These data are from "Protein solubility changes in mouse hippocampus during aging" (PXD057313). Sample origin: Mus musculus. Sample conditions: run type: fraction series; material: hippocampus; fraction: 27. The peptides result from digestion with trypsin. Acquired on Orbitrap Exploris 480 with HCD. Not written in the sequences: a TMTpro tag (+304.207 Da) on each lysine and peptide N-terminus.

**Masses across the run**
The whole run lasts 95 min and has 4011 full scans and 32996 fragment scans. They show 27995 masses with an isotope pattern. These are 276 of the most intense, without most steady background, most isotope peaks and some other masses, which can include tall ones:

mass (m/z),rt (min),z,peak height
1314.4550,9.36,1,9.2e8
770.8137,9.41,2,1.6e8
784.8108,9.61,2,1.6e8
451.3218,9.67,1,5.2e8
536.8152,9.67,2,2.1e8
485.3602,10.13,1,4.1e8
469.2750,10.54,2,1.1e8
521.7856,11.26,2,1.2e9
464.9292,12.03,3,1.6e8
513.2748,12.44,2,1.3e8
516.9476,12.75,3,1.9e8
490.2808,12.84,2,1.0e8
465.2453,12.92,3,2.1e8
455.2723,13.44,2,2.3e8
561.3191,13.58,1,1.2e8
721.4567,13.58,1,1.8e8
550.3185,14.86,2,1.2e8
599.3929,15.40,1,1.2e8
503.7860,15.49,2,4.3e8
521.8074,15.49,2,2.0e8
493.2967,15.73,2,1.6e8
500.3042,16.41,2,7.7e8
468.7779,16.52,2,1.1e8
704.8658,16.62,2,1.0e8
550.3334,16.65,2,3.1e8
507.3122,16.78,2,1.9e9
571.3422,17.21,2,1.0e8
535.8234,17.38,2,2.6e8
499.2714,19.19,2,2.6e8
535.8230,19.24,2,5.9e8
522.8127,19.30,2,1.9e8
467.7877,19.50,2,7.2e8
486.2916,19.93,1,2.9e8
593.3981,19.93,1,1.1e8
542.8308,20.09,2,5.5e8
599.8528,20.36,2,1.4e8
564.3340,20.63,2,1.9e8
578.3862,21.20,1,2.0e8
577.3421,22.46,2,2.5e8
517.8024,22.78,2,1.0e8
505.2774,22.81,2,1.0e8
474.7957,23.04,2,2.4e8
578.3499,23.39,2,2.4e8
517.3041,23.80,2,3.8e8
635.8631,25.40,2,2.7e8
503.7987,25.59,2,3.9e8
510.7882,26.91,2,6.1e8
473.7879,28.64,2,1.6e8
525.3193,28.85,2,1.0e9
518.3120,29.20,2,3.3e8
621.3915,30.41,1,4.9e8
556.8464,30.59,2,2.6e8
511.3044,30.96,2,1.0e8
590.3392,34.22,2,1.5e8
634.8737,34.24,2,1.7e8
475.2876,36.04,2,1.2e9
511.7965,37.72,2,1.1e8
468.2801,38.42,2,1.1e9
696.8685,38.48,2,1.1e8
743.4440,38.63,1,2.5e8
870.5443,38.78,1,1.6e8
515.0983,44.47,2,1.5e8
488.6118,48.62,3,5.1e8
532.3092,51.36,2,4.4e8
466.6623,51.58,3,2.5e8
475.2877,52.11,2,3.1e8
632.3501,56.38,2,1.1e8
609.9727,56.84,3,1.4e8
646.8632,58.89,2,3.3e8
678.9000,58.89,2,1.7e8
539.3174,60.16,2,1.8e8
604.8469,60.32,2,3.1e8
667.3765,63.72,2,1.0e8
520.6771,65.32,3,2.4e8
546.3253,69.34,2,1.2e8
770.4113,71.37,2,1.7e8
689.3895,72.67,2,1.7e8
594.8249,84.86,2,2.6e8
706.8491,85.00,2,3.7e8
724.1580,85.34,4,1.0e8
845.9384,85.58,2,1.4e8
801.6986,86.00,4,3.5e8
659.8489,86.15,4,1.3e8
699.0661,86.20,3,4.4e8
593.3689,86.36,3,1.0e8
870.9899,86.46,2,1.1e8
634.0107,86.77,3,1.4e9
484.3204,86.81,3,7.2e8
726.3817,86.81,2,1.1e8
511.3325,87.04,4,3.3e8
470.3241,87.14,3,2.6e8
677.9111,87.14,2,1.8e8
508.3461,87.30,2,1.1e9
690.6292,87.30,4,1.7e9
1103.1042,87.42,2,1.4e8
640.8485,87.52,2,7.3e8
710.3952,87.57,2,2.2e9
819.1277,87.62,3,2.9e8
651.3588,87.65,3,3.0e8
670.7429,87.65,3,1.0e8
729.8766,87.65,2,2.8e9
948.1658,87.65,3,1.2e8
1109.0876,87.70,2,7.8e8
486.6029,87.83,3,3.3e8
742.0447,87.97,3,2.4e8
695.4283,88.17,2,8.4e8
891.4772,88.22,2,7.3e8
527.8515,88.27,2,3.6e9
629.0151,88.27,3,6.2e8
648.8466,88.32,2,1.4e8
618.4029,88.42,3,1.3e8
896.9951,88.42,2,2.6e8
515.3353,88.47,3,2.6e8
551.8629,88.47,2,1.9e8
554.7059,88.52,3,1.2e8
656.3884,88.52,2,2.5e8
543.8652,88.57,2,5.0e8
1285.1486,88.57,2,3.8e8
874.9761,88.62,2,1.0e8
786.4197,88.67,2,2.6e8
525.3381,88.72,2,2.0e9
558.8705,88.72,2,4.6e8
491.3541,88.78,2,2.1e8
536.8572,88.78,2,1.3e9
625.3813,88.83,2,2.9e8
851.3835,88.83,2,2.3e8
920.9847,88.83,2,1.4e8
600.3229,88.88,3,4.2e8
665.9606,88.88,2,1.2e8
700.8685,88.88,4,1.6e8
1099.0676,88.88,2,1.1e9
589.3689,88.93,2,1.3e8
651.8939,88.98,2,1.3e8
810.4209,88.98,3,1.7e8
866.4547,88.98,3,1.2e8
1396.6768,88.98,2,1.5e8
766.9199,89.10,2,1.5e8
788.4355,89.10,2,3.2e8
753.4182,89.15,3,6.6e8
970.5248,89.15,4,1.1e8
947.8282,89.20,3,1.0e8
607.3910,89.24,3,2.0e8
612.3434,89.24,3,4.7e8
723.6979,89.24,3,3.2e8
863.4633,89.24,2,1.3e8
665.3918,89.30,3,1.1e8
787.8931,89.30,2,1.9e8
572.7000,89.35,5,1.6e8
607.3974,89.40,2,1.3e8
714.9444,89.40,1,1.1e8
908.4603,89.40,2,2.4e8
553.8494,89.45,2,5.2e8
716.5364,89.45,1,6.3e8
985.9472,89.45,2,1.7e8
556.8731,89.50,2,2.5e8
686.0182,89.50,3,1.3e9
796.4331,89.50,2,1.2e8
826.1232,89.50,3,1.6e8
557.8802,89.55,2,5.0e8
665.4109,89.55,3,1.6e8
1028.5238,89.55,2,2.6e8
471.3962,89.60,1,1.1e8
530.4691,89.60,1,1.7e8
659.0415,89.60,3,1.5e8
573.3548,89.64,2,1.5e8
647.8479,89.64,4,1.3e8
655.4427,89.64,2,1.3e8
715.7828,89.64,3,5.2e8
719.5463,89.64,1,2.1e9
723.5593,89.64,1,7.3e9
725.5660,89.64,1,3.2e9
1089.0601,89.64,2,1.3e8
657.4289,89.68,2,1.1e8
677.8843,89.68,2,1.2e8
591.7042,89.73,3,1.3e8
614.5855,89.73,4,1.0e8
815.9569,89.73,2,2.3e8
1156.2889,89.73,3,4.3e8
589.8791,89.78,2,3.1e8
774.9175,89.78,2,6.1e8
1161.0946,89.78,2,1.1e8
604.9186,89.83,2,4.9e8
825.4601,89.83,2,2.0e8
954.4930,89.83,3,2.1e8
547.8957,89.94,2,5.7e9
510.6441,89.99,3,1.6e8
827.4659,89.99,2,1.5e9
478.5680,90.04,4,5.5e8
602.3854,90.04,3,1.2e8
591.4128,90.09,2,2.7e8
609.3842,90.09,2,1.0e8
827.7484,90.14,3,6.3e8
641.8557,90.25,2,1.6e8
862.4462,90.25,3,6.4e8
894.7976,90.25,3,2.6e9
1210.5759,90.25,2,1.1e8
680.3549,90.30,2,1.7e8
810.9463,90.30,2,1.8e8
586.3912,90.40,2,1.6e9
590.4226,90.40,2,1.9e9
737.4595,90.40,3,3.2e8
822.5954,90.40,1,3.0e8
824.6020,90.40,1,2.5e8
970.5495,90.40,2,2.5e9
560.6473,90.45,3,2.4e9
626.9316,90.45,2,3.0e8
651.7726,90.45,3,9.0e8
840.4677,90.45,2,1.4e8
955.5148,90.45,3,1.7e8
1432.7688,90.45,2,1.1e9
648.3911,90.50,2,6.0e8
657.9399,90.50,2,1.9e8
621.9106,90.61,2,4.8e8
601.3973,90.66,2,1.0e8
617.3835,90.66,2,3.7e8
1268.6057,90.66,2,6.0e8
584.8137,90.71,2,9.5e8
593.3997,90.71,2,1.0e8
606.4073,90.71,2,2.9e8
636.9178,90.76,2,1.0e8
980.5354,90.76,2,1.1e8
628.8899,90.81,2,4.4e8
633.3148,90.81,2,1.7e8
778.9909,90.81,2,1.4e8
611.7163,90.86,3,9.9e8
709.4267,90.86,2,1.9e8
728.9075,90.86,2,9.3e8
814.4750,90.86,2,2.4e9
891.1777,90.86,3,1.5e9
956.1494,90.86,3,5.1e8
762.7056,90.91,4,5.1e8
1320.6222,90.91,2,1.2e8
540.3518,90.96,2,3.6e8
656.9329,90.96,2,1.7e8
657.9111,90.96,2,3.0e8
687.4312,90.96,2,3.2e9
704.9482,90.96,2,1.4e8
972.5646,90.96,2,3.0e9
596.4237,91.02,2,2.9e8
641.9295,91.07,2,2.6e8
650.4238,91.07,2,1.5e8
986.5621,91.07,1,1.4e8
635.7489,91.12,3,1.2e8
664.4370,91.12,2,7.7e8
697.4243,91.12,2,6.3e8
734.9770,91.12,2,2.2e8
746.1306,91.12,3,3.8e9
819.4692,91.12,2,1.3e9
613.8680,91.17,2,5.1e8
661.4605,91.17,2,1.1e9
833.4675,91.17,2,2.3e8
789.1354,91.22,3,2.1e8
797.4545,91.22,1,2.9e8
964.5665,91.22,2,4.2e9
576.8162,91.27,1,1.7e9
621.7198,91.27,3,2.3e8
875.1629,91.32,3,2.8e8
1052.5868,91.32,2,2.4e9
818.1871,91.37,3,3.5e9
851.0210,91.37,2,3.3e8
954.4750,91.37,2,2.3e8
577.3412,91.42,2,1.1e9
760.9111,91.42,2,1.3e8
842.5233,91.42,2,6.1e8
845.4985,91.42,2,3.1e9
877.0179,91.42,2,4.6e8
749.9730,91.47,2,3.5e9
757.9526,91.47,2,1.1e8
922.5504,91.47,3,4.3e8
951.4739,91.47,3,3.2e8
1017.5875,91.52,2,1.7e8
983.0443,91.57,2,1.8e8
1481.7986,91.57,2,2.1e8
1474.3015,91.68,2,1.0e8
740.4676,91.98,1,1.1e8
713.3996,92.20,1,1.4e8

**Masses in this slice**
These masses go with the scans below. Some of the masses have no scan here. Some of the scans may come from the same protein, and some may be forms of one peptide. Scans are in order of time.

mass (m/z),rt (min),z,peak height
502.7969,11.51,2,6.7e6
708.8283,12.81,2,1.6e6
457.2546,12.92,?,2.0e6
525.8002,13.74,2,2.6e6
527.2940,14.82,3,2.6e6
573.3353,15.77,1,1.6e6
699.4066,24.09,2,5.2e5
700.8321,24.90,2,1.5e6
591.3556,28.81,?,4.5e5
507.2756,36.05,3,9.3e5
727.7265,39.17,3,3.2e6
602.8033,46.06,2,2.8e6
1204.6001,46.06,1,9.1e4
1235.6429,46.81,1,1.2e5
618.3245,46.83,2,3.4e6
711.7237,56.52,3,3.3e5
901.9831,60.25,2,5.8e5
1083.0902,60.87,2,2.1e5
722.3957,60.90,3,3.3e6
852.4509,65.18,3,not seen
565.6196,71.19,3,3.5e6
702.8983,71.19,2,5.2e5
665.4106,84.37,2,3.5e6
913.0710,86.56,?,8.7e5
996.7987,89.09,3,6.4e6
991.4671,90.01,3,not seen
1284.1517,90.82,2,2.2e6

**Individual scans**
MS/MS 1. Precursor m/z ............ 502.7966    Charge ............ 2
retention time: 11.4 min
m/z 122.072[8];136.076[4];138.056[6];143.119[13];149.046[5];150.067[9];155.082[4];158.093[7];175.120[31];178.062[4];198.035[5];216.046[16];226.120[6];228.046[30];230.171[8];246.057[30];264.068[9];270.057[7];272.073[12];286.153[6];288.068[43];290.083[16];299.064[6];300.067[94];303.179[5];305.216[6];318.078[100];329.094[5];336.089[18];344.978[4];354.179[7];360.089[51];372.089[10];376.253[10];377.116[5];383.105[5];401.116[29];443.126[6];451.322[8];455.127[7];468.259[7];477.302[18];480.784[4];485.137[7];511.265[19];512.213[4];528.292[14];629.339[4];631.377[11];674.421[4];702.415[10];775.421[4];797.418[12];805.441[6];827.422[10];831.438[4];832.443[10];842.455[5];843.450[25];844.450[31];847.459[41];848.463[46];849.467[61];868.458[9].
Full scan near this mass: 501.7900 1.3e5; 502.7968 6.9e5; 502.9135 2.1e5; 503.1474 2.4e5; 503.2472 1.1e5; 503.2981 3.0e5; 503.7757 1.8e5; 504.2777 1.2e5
Peptide call: ATPGAQR
Est. probability: 0.90
Next best: nothing close
From: Dolichyl-diphosphooligosaccharide--protein glycosyltransferase 48 kDa subunit (Ddost, O54734) (or a close relative)
Peak annotations:
- y1-NH3, 158.093
- y1, 175.120
- y2-NH3, 286.153
- y2, 303.179
- intact tag, 305.216
- b1, 376.253
- b2, 477.302
- y5-NH3, 511.265
- y5, 528.292
- y6, 629.339
- b4, 631.377
- a5, 674.421
- b5, 702.415

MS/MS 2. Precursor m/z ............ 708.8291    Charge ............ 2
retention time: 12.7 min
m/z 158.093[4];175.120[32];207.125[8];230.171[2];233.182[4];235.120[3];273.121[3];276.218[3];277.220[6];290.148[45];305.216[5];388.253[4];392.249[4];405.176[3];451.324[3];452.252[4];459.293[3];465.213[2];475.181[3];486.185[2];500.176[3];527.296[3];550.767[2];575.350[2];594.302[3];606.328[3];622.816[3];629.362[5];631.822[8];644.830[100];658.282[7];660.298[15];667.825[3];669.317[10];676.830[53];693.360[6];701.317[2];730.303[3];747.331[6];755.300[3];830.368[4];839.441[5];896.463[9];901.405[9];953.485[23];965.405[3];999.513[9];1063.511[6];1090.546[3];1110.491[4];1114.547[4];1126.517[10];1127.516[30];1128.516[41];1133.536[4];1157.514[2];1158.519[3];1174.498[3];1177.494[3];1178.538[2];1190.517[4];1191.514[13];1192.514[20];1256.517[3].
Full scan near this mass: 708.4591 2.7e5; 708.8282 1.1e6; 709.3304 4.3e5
Peptide call: M[+15.9949]AM[+15.9949]SPASDDR
Est. probability: 0.99
Next best: nothing close
From: Glypican-1 (Gpc1, Q9QZF2)
Peak annotations:
- y1-NH3, 158.093
- y1, 175.120
- y2-NH3, 273.121
- y2, 290.148
- intact tag, 305.216
- y3, 405.176
- b1, 452.252
- b2-CH4SO, 459.293
- y4-NH3, 475.181
- int(PASDD), 486.185
- b3-CH4SO, 606.328
- y6, 660.298
- prec-CH4SO++, 676.830
- b4-CH4SO, 693.360
- y7-NH3, 730.303
- y7, 747.331
- y8-CH4SO, 830.368
- y9-CH4SO, 901.405
- y9, 965.405
- b8-CH4SO, 1063.511
- b8, 1127.516
- b8 isotope, 1128.516
- b9-CH4SO, 1178.538

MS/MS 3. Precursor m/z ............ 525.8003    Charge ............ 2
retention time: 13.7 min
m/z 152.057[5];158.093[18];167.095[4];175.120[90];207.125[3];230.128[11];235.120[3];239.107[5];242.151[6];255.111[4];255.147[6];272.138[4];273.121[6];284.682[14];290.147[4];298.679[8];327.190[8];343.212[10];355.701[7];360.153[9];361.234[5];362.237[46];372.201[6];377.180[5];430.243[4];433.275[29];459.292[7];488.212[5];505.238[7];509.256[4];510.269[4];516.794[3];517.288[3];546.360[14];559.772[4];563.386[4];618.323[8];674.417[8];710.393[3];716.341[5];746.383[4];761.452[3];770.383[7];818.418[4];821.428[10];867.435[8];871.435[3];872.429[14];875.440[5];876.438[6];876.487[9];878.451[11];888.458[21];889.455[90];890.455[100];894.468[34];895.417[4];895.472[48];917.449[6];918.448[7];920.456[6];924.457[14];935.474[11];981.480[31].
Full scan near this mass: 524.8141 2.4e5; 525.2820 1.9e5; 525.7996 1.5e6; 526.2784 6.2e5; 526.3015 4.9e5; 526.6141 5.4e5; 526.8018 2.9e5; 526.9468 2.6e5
Peptide call: no peptide assigned

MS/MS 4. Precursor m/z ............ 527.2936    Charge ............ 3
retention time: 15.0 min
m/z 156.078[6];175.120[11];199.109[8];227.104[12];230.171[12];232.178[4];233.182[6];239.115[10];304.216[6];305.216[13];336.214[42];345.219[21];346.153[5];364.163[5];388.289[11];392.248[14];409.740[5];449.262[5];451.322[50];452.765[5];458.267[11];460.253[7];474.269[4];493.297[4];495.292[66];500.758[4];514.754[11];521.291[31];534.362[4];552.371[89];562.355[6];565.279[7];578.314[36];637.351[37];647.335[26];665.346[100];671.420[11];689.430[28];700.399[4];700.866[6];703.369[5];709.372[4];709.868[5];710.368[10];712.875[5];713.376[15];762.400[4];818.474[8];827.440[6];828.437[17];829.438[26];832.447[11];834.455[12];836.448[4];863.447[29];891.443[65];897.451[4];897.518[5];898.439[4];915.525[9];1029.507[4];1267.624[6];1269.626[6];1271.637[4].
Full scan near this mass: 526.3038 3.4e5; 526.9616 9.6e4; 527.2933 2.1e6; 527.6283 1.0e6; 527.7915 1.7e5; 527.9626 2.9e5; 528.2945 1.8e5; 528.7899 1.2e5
Peptide call: SEGSPEHTK
Est. probability: 0.99
Next best: nothing close
From: Coiled-coil domain-containing protein 85A (Ccdc85a, Q5SP85)
Peak annotations:
- int(PE-CO), 199.109
- int(PE), 227.104
- int(HT), 239.115
- intact tag, 305.216
- y3-H2O++, 336.214
- y3++, 345.219
- int(PEH-H2O), 346.153
- int(PEH), 364.163
- b1, 392.248
- y4++, 409.740
- y5-H2O++, 449.262
- y1, 451.322
- y5++, 458.267
- a2, 493.297
- b7++, 514.754
- b2, 521.291
- y2-H2O, 534.362
- y2, 552.371
- b8++, 565.279
- b3, 578.314
- a4, 637.351
- b4-H2O, 647.335
- b4, 665.346
- y3-H2O, 671.420
- y3, 689.430
- b5, 762.400
- y4, 818.474
- a6, 863.447
- b6, 891.443
- y5-H2O, 897.518
- y5, 915.525

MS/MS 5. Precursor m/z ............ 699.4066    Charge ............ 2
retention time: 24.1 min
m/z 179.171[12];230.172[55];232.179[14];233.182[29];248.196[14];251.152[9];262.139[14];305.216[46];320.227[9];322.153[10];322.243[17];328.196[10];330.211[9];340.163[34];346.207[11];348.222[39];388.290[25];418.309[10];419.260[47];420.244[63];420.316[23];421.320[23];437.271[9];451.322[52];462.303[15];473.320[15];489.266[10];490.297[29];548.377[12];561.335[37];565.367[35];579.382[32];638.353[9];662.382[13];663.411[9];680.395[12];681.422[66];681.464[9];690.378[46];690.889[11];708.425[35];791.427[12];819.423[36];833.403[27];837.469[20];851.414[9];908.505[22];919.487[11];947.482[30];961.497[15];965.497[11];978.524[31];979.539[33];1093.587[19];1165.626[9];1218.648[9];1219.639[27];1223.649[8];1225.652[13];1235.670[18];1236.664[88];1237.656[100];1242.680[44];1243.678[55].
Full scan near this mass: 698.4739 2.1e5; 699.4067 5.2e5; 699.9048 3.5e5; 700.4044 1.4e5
Peptide call: NAAEEQK
Est. probability: 0.90
Next best: nothing close
From: PRKR-interacting protein 1 (Prkrip1, Q9CWV6)
Peak annotations:
- intact tag, 305.216
- b1, 419.260
- y1, 451.322
- a2, 462.303
- b2, 490.297
- b3, 561.335
- y2, 579.382
- a4, 662.382
- b4, 690.378
- prec-NH3++, 690.889
- y3, 708.425
- a5, 791.427
- b5, 819.423
- y4, 837.469
- y5, 908.505
- a6, 919.487
- b6, 947.482
- y6, 979.539

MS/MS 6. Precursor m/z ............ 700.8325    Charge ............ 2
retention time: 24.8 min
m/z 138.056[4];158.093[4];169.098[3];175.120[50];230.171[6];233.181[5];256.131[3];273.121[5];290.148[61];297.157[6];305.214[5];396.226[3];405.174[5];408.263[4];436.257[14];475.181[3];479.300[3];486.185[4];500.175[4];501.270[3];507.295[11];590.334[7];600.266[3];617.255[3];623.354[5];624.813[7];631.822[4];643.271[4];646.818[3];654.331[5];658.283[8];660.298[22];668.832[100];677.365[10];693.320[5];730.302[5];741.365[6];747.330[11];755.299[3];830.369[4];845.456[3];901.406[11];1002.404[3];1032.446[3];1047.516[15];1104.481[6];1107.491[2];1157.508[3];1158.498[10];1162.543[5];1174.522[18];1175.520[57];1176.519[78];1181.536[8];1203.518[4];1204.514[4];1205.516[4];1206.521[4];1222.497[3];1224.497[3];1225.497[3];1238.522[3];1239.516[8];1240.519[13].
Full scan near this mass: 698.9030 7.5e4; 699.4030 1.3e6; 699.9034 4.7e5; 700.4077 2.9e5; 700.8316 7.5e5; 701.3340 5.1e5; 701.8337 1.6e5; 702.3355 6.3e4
Compared with scan 2, the neutral mass is about 15.99 Da lighter. Shared peaks include that scan's y1, y2, y3, y6 and y7. Moved by the same mass: that scan's b1 to 436.257.
Peptide call: MAM[+15.9949]SPASDDR
Est. probability: 0.99
Next best: nothing close
From: Glypican-1 (Gpc1, Q9QZF2)
Peak annotations:
- y1-NH3, 158.093
- y1, 175.120
- int(SPA), 256.131
- y2-NH3, 273.121
- y2, 290.148
- intact tag, 305.214
- y3, 405.174
- a1, 408.263
- b1, 436.257
- y4-NH3, 475.181
- a2, 479.300
- int(PASDD), 486.185
- b2, 507.295
- b3-CH4SO, 590.334
- y6-NH3, 643.271
- b3, 654.331
- y6, 660.298
- prec-CH4SO++, 668.832
- b4-CH4SO, 677.365
- y7-NH3, 730.302
- b4, 741.365
- y7, 747.330
- y8-CH4SO, 830.369
- b6-CH4SO, 845.456
- y9-CH4SO, 901.406
- b8-CH4SO, 1047.516
- b9-CH4SO, 1162.543

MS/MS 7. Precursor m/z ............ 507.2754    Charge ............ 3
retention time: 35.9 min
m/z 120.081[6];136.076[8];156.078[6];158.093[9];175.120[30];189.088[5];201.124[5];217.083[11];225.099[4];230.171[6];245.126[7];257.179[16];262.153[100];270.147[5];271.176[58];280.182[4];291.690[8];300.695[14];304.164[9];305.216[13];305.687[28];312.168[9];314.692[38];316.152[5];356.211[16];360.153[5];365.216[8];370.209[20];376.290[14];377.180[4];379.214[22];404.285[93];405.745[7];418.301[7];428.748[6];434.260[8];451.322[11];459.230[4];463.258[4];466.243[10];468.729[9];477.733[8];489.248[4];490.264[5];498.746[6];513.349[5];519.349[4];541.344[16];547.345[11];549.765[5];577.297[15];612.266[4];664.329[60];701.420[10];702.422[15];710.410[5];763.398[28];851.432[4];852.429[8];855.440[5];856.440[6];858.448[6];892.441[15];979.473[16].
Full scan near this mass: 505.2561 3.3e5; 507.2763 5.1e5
Peptide call: VHSEVSSLDSR
Est. probability: 0.99
Next best: nothing close
From: Acyl-coenzyme A thioesterase 9, mitochondrial (Acot9, Q9R0X4)
Peak annotations:
- y1-NH3, 158.093
- y1, 175.120
- int(SE-CO), 189.088
- int(SL), 201.124
- int(SE), 217.083
- int(HS), 225.099
- y2-NH3, 245.126
- y2, 262.153
- b2++, 271.176
- intact tag, 305.216
- b3-H2O++, 305.687
- b3++, 314.692
- int(SEV), 316.152
- y3-NH3, 360.153
- b4-H2O++, 370.209
- a1, 376.290
- y3, 377.180
- b4++, 379.214
- b1, 404.285
- b5++, 428.748
- b6-H2O++, 463.258
- y4, 490.264
- a2, 513.349
- b2, 541.344
- y10-H2O++, 549.765
- y5, 577.297
- y6, 664.329
- y7, 763.398
- y8, 892.441
- y9, 979.473

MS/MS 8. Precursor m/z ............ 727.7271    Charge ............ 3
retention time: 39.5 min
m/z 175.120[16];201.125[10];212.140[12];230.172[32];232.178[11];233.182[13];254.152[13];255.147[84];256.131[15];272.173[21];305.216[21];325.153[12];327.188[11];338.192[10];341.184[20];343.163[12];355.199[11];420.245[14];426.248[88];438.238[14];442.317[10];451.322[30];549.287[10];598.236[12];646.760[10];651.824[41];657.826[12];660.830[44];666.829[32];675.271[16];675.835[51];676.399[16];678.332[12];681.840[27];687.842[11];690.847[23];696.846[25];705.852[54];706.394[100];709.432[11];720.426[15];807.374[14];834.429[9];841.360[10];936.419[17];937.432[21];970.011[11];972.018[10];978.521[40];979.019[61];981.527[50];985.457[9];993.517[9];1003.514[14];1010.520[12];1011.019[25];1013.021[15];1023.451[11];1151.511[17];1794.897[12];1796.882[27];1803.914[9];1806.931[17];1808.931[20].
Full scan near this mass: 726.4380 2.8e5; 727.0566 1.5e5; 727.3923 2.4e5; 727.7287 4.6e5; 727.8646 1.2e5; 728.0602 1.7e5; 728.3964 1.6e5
Peptide call: DEEEESQM[+15.9949]KK
Est. probability: 0.90
Next best: nothing close
From: Drebrin (Dbn1, Q9QXS6)
Peak annotations:
- intact tag, 305.216
- b1, 420.245
- y2++, 442.317
- y1, 451.322
- b2, 549.287
- b3, 678.332
- prec-CH4SO+++, 706.394
- b4, 807.374
- b5, 936.419
- b6, 1023.451
- b7, 1151.511

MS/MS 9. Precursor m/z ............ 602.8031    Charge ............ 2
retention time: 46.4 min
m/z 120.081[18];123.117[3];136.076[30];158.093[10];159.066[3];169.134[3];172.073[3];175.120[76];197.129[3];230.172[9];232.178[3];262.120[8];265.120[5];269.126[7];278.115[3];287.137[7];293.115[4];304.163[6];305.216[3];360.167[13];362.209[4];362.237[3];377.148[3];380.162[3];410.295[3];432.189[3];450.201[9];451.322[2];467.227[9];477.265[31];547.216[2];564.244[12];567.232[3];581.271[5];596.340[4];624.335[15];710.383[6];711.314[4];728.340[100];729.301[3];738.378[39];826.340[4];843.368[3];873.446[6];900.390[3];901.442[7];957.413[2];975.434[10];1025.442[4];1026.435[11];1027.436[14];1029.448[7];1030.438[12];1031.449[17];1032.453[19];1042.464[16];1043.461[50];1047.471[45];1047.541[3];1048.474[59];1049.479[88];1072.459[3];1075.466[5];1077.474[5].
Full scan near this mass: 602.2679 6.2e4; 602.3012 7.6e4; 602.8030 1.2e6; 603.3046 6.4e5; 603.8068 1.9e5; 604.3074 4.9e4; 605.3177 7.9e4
Peptide call: GDFNYER
Est. probability: 0.99
Next best: nothing close
From: Mast/stem cell growth factor receptor Kit (Kit, P05532)
Peak annotations:
- immonium F, 120.081
- immonium Y, 136.076
- y1-NH3, 158.093
- y1, 175.120
- int(FN), 262.120
- int(YE-CO), 265.120
- int(NY), 278.115
- y2-NH3, 287.137
- int(YE), 293.115
- y2, 304.163
- intact tag, 305.216
- b1, 362.237
- int(DFN), 377.148
- y3-NH3, 450.201
- y3, 467.227
- b2, 477.265
- y4-NH3, 564.244
- y4, 581.271
- a3, 596.340
- b3, 624.335
- a4, 710.383
- y5-NH3, 711.314
- y5, 728.340
- b4, 738.378
- y6-NH3, 826.340
- y6, 843.368
- a5, 873.446
- b5, 901.442

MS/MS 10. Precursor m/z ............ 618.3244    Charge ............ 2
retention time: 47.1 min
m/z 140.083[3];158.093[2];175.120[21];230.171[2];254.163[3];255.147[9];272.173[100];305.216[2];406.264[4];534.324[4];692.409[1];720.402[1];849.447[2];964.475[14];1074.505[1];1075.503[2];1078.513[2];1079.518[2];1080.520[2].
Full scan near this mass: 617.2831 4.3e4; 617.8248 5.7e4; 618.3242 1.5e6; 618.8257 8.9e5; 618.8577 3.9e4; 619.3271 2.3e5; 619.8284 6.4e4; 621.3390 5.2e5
Peptide call: TQWEDPR
Est. probability: 0.99
Next best: nothing close
From: E3 ubiquitin-protein ligase NEDD4 (Nedd4, P46935) (or a close relative)
Peak annotations:
- y1-NH3, 158.093
- y1, 175.120
- y2-H2O, 254.163
- y2-NH3, 255.147
- y2, 272.173
- intact tag, 305.216
- b1, 406.264
- b2, 534.324
- a3, 692.409
- b3, 720.402
- b4, 849.447
- b5, 964.475

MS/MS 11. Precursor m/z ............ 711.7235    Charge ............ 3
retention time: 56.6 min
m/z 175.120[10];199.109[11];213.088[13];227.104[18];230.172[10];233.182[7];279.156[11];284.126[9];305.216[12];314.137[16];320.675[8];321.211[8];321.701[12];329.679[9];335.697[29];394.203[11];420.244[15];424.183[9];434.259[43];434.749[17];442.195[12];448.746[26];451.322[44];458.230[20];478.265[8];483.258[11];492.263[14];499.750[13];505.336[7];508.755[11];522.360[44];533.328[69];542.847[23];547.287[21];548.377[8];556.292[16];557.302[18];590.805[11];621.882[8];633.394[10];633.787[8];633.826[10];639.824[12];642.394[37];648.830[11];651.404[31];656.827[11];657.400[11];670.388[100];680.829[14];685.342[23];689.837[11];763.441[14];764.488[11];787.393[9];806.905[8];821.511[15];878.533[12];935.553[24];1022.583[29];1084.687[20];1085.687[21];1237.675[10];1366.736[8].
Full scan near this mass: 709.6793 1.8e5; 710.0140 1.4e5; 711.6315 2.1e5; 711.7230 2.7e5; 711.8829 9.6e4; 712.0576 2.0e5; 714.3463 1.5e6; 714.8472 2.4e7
Peptide call: EVHPESQSGGGLEAK
Est. probability: 0.99
Next best: nothing close
From: Armadillo repeat-containing X-linked protein 1 (Armcx1, Q9CX83)
Peak annotations:
- int(PE-CO), 199.109
- int(PE), 227.104
- intact tag, 305.216
- int(PES), 314.137
- b3++, 335.697
- b1, 434.259
- int(PESQ), 442.195
- b5++, 448.746
- y1, 451.322
- b6-H2O++, 483.258
- b6++, 492.263
- a2, 505.336
- y2, 522.360
- b2, 533.328
- b7-H2O++, 547.287
- b7++, 556.292
- b8-H2O++, 590.805
- y3-H2O, 633.394
- a3, 642.394
- y3, 651.404
- b10++, 656.827
- b3, 670.388
- b11++, 685.342
- y4, 764.488
- y5, 821.511
- y6, 878.533
- y7, 935.553
- y8, 1022.583
- y10, 1237.675

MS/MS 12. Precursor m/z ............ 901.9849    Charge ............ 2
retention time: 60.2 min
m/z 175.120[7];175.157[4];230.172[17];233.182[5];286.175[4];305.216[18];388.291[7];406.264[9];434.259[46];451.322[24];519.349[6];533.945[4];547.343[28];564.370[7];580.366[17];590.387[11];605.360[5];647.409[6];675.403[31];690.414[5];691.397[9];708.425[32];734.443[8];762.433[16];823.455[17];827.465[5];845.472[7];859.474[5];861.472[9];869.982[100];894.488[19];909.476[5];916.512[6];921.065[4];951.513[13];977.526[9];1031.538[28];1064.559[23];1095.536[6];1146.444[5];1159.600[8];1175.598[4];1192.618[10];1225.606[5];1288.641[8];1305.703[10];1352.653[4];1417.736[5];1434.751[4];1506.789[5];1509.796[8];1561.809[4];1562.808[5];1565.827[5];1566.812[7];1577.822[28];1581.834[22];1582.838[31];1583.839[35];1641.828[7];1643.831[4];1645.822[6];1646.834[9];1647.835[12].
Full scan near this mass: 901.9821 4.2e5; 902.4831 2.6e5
Peptide call: ELQSM[+15.9949]ADQEK
Est. probability: 0.99
Next best: nothing close
From: Pyrroline-5-carboxylate reductase 2 (Pycr2, Q922Q4)
Peak annotations:
- intact tag, 305.216
- a1, 406.264
- b1, 434.259
- y1, 451.322
- a2, 519.349
- b2, 547.343
- y2, 580.366
- a3, 647.409
- b3, 675.403
- y3-H2O, 690.414
- y3-NH3, 691.397
- y3, 708.425
- a4, 734.443
- b4, 762.433
- y4, 823.455
- b5-CH4SO, 845.472
- prec-CH4SO++, 869.982
- y5, 894.488
- b5, 909.476
- b6-CH4SO, 916.512
- y6-CH4SO, 977.526
- b7-CH4SO, 1031.538
- y7-CH4SO, 1064.559
- b7, 1095.536
- b8-CH4SO, 1159.600
- y8-CH4SO, 1192.618
- b9-CH4SO, 1288.641
- y9-CH4SO, 1305.703

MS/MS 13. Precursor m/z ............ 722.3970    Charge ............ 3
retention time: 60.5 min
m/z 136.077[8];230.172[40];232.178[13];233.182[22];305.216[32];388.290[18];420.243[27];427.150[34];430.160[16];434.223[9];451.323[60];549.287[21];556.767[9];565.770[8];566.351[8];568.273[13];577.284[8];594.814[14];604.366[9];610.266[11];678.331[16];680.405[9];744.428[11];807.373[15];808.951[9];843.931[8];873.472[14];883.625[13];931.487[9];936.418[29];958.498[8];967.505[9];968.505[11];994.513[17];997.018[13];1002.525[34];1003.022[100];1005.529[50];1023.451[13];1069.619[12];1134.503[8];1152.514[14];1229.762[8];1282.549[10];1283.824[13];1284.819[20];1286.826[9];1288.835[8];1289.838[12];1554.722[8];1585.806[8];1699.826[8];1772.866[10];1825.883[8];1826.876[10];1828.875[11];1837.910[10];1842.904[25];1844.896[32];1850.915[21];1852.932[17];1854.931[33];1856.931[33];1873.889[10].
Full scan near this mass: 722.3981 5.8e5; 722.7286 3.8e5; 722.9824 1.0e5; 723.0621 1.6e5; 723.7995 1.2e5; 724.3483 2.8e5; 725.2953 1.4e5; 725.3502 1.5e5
Compared with scan 8, this peptide measures about 15.99 Da lighter. Shared peaks include scan 8's b1, b2, b3, b4, b5, b6 and y1.
Peptide call: DEEEESQMKK
Est. probability: 0.99
Next best: nothing close
From: Drebrin (Dbn1, Q9QXS6)
Peak annotations:
- intact tag, 305.216
- b1, 420.243
- y1, 451.323
- b2, 549.287
- b3, 678.331
- y7++, 744.428
- b4, 807.373
- y8++, 808.951
- y9++, 873.472
- y2, 883.625
- b5, 936.418
- b6, 1023.451
- y5, 1229.762
- b8, 1282.549

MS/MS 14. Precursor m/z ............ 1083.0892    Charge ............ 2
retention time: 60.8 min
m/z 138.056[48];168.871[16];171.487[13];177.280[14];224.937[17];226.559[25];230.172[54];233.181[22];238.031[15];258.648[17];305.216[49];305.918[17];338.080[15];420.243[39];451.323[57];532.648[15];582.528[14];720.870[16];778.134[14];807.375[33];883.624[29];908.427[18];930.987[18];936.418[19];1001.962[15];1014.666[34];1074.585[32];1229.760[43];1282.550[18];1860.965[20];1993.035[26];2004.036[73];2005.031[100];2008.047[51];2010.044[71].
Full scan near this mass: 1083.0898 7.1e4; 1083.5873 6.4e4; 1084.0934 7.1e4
Same neutral mass as scan 13, in a different charge state and at about the same time. The peaks in common include that scan's b1, b4, b5, b8, y1, y2 and y5.
Peptide call: DEEEESQMKK
Est. probability: 0.99
Next best: nothing close
From: Drebrin (Dbn1, Q9QXS6)
Peak annotations:
- intact tag, 305.216
- b1, 420.243
- y1, 451.323
- b4, 807.375
- y2, 883.624
- a5, 908.427
- b5, 936.418
- y3, 1014.666
- y5, 1229.760
- b8, 1282.550

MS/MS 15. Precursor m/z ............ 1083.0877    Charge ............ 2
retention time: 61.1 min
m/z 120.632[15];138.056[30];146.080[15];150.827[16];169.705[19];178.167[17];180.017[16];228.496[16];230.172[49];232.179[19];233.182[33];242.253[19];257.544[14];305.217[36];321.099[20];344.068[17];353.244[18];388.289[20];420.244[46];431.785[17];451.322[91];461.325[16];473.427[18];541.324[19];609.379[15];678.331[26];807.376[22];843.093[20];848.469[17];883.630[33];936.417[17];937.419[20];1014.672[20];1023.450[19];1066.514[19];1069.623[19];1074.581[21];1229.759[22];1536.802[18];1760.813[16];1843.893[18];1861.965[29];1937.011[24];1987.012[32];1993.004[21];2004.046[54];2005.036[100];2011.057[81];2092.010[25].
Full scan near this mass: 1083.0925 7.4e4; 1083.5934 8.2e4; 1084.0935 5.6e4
The same precursor as scan 14 and at about the same time. Shared peaks include that scan's b1, b4, b5, y1, y2, y3 and y5.
Peptide call: DEEEESQMKK
Est. probability: 0.99
Next best: nothing close
From: Drebrin (Dbn1, Q9QXS6)
Peak annotations:
- intact tag, 305.217
- b1, 420.244
- y1, 451.322
- b3, 678.331
- b4, 807.376
- y2, 883.630
- b5, 936.417
- b5 isotope, 937.419
- y3, 1014.672
- b6, 1023.450
- prec-NH3++, 1074.581
- y5, 1229.759

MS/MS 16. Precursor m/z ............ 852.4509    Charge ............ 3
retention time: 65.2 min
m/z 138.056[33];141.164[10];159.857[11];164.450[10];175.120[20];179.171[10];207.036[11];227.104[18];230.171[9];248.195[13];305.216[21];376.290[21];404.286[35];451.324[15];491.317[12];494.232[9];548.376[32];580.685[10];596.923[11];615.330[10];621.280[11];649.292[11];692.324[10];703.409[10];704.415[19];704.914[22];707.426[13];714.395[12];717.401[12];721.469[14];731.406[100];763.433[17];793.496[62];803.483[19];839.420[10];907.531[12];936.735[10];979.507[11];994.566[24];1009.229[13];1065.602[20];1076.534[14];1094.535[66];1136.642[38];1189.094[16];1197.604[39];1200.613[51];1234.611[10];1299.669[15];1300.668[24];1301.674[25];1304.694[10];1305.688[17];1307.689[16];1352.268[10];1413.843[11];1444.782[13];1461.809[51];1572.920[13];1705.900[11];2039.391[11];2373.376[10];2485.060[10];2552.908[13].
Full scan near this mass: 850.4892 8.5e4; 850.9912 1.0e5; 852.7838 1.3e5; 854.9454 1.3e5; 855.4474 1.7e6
Peptide call: VSTNGSEDPEVAASGENKR
Est. probability: 0.99
Next best: nothing close
From: E3 ubiquitin-protein ligase Itchy (Itch, Q8C863)
Peak annotations:
- y1, 175.120
- intact tag, 305.216
- a1, 376.290
- b1, 404.286
- b2, 491.317
- y3, 721.469
- y11++, 731.406
- b5, 763.433
- y5, 907.531
- b7, 979.507
- y6, 994.566
- y7, 1065.602
- y18++, 1076.534
- b8, 1094.535
- y8, 1136.642
- y11-NH3, 1444.782
- y11, 1461.809

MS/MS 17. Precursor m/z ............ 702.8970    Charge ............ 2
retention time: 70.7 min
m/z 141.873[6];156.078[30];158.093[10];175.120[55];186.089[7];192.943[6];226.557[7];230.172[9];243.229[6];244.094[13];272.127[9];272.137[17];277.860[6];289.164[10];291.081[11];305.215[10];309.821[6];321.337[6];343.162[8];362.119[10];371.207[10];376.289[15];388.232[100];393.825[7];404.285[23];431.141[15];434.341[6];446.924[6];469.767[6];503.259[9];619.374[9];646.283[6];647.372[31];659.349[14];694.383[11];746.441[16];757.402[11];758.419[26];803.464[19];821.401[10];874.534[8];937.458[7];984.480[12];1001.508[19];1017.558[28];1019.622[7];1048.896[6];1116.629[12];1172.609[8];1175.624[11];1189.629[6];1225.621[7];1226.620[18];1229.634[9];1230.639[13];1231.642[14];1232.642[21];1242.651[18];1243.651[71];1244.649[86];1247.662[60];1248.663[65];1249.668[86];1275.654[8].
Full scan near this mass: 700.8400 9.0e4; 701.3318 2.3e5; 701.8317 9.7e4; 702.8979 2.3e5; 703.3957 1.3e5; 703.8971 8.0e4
Peptide call: VNEVGVDVNR
Est. probability: 0.99
Next best: nothing close
From: Transcription elongation factor SPT6 (Supt6h, Q62383)
Peak annotations:
- y1-NH3, 158.093
- y1, 175.120
- int(GVD), 272.127
- y2-NH3, 272.137
- y2, 289.164
- intact tag, 305.215
- int(NEV), 343.162
- y3-NH3, 371.207
- a1, 376.289
- y3, 388.232
- b1, 404.285
- y4, 503.259
- a3, 619.374
- b3, 647.372
- y6, 659.349
- prec-NH3++, 694.383
- b4, 746.441
- y7, 758.419
- b5, 803.464
- y9-NH3, 984.480
- y9, 1001.508
- b7, 1017.558
- b8, 1116.629

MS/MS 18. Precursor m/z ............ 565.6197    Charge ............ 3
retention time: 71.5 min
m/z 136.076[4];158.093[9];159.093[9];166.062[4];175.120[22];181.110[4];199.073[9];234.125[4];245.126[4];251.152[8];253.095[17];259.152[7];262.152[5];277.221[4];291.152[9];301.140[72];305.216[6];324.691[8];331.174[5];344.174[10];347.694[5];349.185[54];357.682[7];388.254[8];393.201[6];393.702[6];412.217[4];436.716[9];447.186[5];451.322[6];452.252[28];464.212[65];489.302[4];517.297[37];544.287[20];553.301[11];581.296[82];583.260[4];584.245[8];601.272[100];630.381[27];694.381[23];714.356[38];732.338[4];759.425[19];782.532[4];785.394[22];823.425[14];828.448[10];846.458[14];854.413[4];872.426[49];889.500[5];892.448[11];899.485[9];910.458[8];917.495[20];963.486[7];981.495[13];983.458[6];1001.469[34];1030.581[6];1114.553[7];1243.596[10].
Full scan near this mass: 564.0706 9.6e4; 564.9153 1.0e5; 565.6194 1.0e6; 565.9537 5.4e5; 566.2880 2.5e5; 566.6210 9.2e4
Peptide call: M[+15.9949]ELESALHDSSR
Est. probability: 0.99
Next best: nothing close
From: Glypican-1 (Gpc1, Q9QZF2)
Peak annotations:
- y1-NH3, 158.093
- y1, 175.120
- y2-NH3, 245.126
- int(LH), 251.152
- int(HD), 253.095
- y2, 262.152
- y5++, 301.140
- intact tag, 305.216
- y3-H2O, 331.174
- y3, 349.185
- y6++, 357.682
- y7++, 393.201
- y7++ isotope, 393.702
- y8++, 436.716
- y4-NH3, 447.186
- b1, 452.252
- y4, 464.212
- b2-CH4SO, 517.297
- prec-CH4SO+++, 544.287
- a2, 553.301
- b2, 581.296
- y5-H2O, 583.260
- y5-NH3, 584.245
- y5, 601.272
- b3-CH4SO, 630.381
- b3, 694.381
- y6, 714.356
- b4-CH4SO, 759.425
- y7, 785.394
- b4, 823.425
- b5-CH4SO, 846.458
- y8-H2O, 854.413
- y8, 872.426
- b5-H2O, 892.448
- b5, 910.458
- b6-CH4SO, 917.495
- b6-H2O, 963.486
- b6, 981.495
- y9-H2O, 983.458
- y9, 1001.469
- b7-CH4SO, 1030.581
- y10, 1114.553
- y11, 1243.596

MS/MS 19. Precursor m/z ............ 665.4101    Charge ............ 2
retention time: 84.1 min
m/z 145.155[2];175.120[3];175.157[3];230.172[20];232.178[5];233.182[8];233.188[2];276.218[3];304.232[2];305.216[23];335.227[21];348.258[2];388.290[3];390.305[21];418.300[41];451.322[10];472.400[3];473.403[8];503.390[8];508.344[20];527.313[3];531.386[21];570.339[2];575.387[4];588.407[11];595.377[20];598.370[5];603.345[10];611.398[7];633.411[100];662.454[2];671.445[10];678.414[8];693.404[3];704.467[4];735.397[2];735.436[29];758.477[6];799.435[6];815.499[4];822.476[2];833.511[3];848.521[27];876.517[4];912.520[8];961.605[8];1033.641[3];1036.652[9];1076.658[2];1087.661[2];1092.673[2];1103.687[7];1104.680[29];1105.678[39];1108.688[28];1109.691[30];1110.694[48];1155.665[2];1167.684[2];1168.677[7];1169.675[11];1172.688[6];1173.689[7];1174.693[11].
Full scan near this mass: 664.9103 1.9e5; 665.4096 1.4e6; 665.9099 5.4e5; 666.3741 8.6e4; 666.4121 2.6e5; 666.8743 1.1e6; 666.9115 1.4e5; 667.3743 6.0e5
Peptide call: LLGM[+15.9949]SGK
Est. probability: 0.99
Next best: nothing close
From: Nucleophosmin (Npm1, Q61937)
Peak annotations:
- intact tag, 305.216
- a1, 390.305
- b1, 418.300
- y1, 451.322
- a2, 503.390
- y2, 508.344
- b2, 531.386
- b3, 588.407
- y3, 595.377
- prec-CH4SO++, 633.411
- b4-CH4SO, 671.445
- y4-CH4SO, 678.414
- b4, 735.436
- b5-CH4SO, 758.477
- y5, 799.435
- b6-CH4SO, 815.499
- b5, 822.476
- y6-CH4SO, 848.521
- y6, 912.520

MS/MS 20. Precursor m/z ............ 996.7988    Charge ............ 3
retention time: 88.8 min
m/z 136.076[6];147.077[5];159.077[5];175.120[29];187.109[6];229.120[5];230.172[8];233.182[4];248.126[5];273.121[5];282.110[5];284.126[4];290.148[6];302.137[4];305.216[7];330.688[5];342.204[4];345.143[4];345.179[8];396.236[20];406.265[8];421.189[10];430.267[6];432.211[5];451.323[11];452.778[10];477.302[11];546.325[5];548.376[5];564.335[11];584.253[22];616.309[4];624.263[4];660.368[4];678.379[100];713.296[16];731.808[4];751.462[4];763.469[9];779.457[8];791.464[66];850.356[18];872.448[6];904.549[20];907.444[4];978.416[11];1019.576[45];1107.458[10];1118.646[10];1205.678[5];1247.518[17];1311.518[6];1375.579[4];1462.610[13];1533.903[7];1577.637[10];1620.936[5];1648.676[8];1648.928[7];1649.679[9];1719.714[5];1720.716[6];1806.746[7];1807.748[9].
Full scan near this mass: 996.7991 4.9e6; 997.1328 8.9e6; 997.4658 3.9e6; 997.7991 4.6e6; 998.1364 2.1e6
Peptide call: TASNIIDVSAADSQGM[+15.9949]EQHEYMDR
Est. probability: 0.99
Next best: nothing close
From: Ragulator complex protein LAMTOR1 (Lamtor1, Q9CQ22)
Peak annotations:
- immonium Y, 136.076
- int(AS), 159.077
- y1, 175.120
- int(VS), 187.109
- int(ID), 229.120
- y2-NH3, 273.121
- int(DVS-H2O), 284.126
- y2, 290.148
- int(DVS), 302.137
- intact tag, 305.216
- int(IID), 342.204
- int(SAAD), 345.143
- b1, 406.265
- y3, 421.189
- b2, 477.302
- b3-H2O, 546.325
- b3, 564.335
- y4, 584.253
- b4-H2O, 660.368
- b4, 678.379
- y5, 713.296
- a5, 763.469
- b5, 791.464
- y6, 850.356
- b6, 904.549
- y7, 978.416
- b7, 1019.576
- y8, 1107.458
- b8, 1118.646
- b9, 1205.678
- y10-CH4SO, 1247.518
- y10, 1311.518
- y11-CH4SO, 1375.579
- y12-CH4SO, 1462.610
- y13-CH4SO, 1577.637
- y14-CH4SO, 1648.676
- y14-CH4SO isotope, 1649.679
- y15-CH4SO, 1719.714
- y15-CH4SO isotope, 1720.716
- y16-CH4SO, 1806.746
- y16-CH4SO isotope, 1807.748

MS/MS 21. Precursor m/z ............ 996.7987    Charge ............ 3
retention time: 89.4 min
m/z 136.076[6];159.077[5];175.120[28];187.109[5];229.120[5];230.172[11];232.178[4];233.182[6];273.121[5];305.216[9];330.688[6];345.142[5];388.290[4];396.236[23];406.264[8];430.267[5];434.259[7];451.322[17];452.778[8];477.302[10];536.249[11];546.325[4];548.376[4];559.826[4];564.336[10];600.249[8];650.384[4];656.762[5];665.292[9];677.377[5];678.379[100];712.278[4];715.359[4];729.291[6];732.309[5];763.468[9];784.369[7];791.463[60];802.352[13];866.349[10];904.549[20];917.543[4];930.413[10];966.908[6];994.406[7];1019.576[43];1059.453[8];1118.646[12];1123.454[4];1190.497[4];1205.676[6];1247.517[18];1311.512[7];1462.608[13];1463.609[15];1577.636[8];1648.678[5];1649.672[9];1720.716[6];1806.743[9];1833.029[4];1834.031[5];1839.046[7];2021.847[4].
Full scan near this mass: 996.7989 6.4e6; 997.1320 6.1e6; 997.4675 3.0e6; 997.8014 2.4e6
Same precursor as scan 20. A modification may sit on another residue here, which would move the fragments between the two sites. The peaks in common include that scan's b4, b5, b6, b7, b8, b9, y1 and y10.
Peptide call: TASNIIDVSAADSQGMEQHEYM[+15.9949]DR
Est. probability: 0.99
Next best: nothing close
From: Ragulator complex protein LAMTOR1 (Lamtor1, Q9CQ22)
Peak annotations:
- immonium Y, 136.076
- int(AS), 159.077
- y1, 175.120
- int(VS), 187.109
- int(ID), 229.120
- y2-NH3, 273.121
- intact tag, 305.216
- int(SAAD), 345.142
- b1, 406.264
- b2, 477.302
- y4-CH4SO, 536.249
- b3-H2O, 546.325
- b3, 564.336
- y4, 600.249
- a4, 650.384
- y5-CH4SO, 665.292
- b4, 678.379
- y5, 729.291
- a5, 763.468
- b5, 791.463
- y6-CH4SO, 802.352
- y6, 866.349
- b6, 904.549
- y7-CH4SO, 930.413
- y7, 994.406
- b7, 1019.576
- y8-CH4SO, 1059.453
- b8, 1118.646
- y8, 1123.454
- y9-CH4SO, 1190.497
- b9, 1205.676
- y10-CH4SO, 1247.517
- y10, 1311.512
- y12-CH4SO, 1462.608
- y12-CH4SO isotope, 1463.609
- y13-CH4SO, 1577.636
- y14-CH4SO, 1648.678
- y14-CH4SO isotope, 1649.672
- y16-CH4SO, 1806.743

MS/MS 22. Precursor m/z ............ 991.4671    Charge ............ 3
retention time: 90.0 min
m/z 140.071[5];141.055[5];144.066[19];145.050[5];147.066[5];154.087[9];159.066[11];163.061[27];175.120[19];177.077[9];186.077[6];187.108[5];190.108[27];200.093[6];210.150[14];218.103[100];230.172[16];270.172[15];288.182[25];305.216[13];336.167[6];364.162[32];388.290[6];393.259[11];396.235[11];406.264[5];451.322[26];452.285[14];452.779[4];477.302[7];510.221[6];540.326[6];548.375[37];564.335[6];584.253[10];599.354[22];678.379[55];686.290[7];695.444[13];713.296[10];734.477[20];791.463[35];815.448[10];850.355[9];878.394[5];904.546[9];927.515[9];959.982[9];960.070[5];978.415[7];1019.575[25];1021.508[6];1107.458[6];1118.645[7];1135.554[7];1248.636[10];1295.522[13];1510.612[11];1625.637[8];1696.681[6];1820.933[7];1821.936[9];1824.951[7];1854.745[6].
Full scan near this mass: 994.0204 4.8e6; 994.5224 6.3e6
Against scan 21, the neutral mass is about 15.99 Da lighter. Recurring here: that scan's b2, b3, b4, b5, b6, b7, b8 and y1. Shifted by that mass: scan 21's y4 to 584.253, y5 to 713.296, y6 to 850.355, y7 to 978.415, y8 to 1107.458.
Peptide call: TASNIIDVSAADSQGMEQHEYMDR
Est. probability: 0.99
Next best: nothing close
From: Ragulator complex protein LAMTOR1 (Lamtor1, Q9CQ22)
Peak annotations:
- y1, 175.120
- intact tag, 305.216
- b1, 406.264
- b2, 477.302
- b3, 564.335
- y4, 584.253
- b4, 678.379
- y5, 713.296
- b5, 791.463
- y6, 850.355
- b6, 904.546
- y7, 978.415
- b7, 1019.575
- y8, 1107.458
- b8, 1118.645
- y10, 1295.522
- y12, 1510.612
- y13, 1625.637
- y14, 1696.681
- y16, 1854.745

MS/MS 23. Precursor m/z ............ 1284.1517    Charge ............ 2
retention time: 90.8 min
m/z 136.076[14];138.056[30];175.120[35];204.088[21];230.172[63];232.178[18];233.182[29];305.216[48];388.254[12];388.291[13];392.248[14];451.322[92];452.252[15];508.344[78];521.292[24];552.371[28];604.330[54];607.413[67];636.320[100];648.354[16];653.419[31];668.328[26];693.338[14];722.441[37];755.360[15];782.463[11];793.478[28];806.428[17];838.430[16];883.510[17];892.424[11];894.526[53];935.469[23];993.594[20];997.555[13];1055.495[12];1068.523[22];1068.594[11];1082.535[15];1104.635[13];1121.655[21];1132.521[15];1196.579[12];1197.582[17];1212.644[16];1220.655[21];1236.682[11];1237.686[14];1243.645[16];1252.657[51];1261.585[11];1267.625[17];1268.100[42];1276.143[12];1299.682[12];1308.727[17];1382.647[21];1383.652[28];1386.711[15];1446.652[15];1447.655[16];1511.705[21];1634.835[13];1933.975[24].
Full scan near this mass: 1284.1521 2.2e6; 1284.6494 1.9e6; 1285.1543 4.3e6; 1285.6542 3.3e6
Peptide call: M[+15.9949]TDSFTEQADQVTADVGK
Est. probability: 0.99
Next best: nothing close
From: Dihydropteridine reductase (Qdpr, Q8BVI4)
Peak annotations:
- intact tag, 305.216
- y1, 451.322
- b1, 452.252
- y2, 508.344
- b3-CH4SO, 604.330
- y3, 607.413
- b3, 668.328
- y4, 722.441
- b4, 755.360
- y5, 793.478
- b5-CH4SO, 838.430
- y6, 894.526
- y7, 993.594
- b7-CH4SO, 1068.523
- y8-NH3, 1104.635
- y8, 1121.655
- b7, 1132.521
- b8-CH4SO, 1196.579
- b8-CH4SO isotope, 1197.582
- y9, 1236.682
- y9 isotope, 1237.686
- b9-CH4SO, 1267.625
- b10-CH4SO, 1382.647
- b10-CH4SO isotope, 1383.652
- b10, 1446.652
- b10 isotope, 1447.655

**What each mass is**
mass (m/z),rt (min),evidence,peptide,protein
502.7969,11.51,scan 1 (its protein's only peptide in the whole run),ATPGAQR,Ddost (or a close relative) (rests on one peptide)
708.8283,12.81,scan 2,M[+15.9949]AM[+15.9949]SPASDDR,Gpc1
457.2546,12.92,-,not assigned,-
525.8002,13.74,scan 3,not assigned,-
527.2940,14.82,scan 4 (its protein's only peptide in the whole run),SEGSPEHTK,Ccdc85a (rests on one peptide)
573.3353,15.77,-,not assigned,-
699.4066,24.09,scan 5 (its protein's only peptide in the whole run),NAAEEQK,Prkrip1 (rests on one peptide)
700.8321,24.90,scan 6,MAM[+15.9949]SPASDDR,Gpc1
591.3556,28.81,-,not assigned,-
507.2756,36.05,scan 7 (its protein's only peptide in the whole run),VHSEVSSLDSR,Acot9 (rests on one peptide)
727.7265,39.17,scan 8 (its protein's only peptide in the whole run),DEEEESQM[+15.9949]KK,Dbn1 (rests on one peptide)
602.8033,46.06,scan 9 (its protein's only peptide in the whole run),GDFNYER,Kit (rests on one peptide)
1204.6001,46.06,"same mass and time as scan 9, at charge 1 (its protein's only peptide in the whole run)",GDFNYER,Kit (rests on one peptide)
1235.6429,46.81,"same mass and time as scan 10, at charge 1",TQWEDPR,Nedd4 (or a close relative)
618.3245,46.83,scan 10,TQWEDPR,Nedd4 (or a close relative)
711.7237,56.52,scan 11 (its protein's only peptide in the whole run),EVHPESQSGGGLEAK,Armcx1 (rests on one peptide)
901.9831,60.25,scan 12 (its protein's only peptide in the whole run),ELQSM[+15.9949]ADQEK,Pycr2 (rests on one peptide)
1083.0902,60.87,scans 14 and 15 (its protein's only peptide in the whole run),DEEEESQMKK,Dbn1 (rests on one peptide)
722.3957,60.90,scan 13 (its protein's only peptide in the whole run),DEEEESQMKK,Dbn1 (rests on one peptide)
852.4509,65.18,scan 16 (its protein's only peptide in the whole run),VSTNGSEDPEVAASGENKR,Itch (rests on one peptide)
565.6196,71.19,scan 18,M[+15.9949]ELESALHDSSR,Gpc1
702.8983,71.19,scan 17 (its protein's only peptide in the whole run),VNEVGVDVNR,Supt6h (rests on one peptide)
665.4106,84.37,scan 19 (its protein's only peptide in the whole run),LLGM[+15.9949]SGK,Npm1 (rests on one peptide)
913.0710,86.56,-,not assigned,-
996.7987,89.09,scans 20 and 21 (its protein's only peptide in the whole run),TASNIIDVSAADSQGM[+15.9949]EQHEYMDR,Lamtor1 (rests on one peptide)
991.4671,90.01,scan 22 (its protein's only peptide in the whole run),TASNIIDVSAADSQGMEQHEYMDR,Lamtor1 (rests on one peptide)
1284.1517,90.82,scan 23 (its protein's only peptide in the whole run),M[+15.9949]TDSFTEQADQVTADVGK,Qdpr (rests on one peptide)

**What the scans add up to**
- Scans 2, 6 and 18: 2 peptides of Glypican-1 (Gpc1, Q9QZF2). These scans cover residues 83-94 and 404-413 of its 557 residues.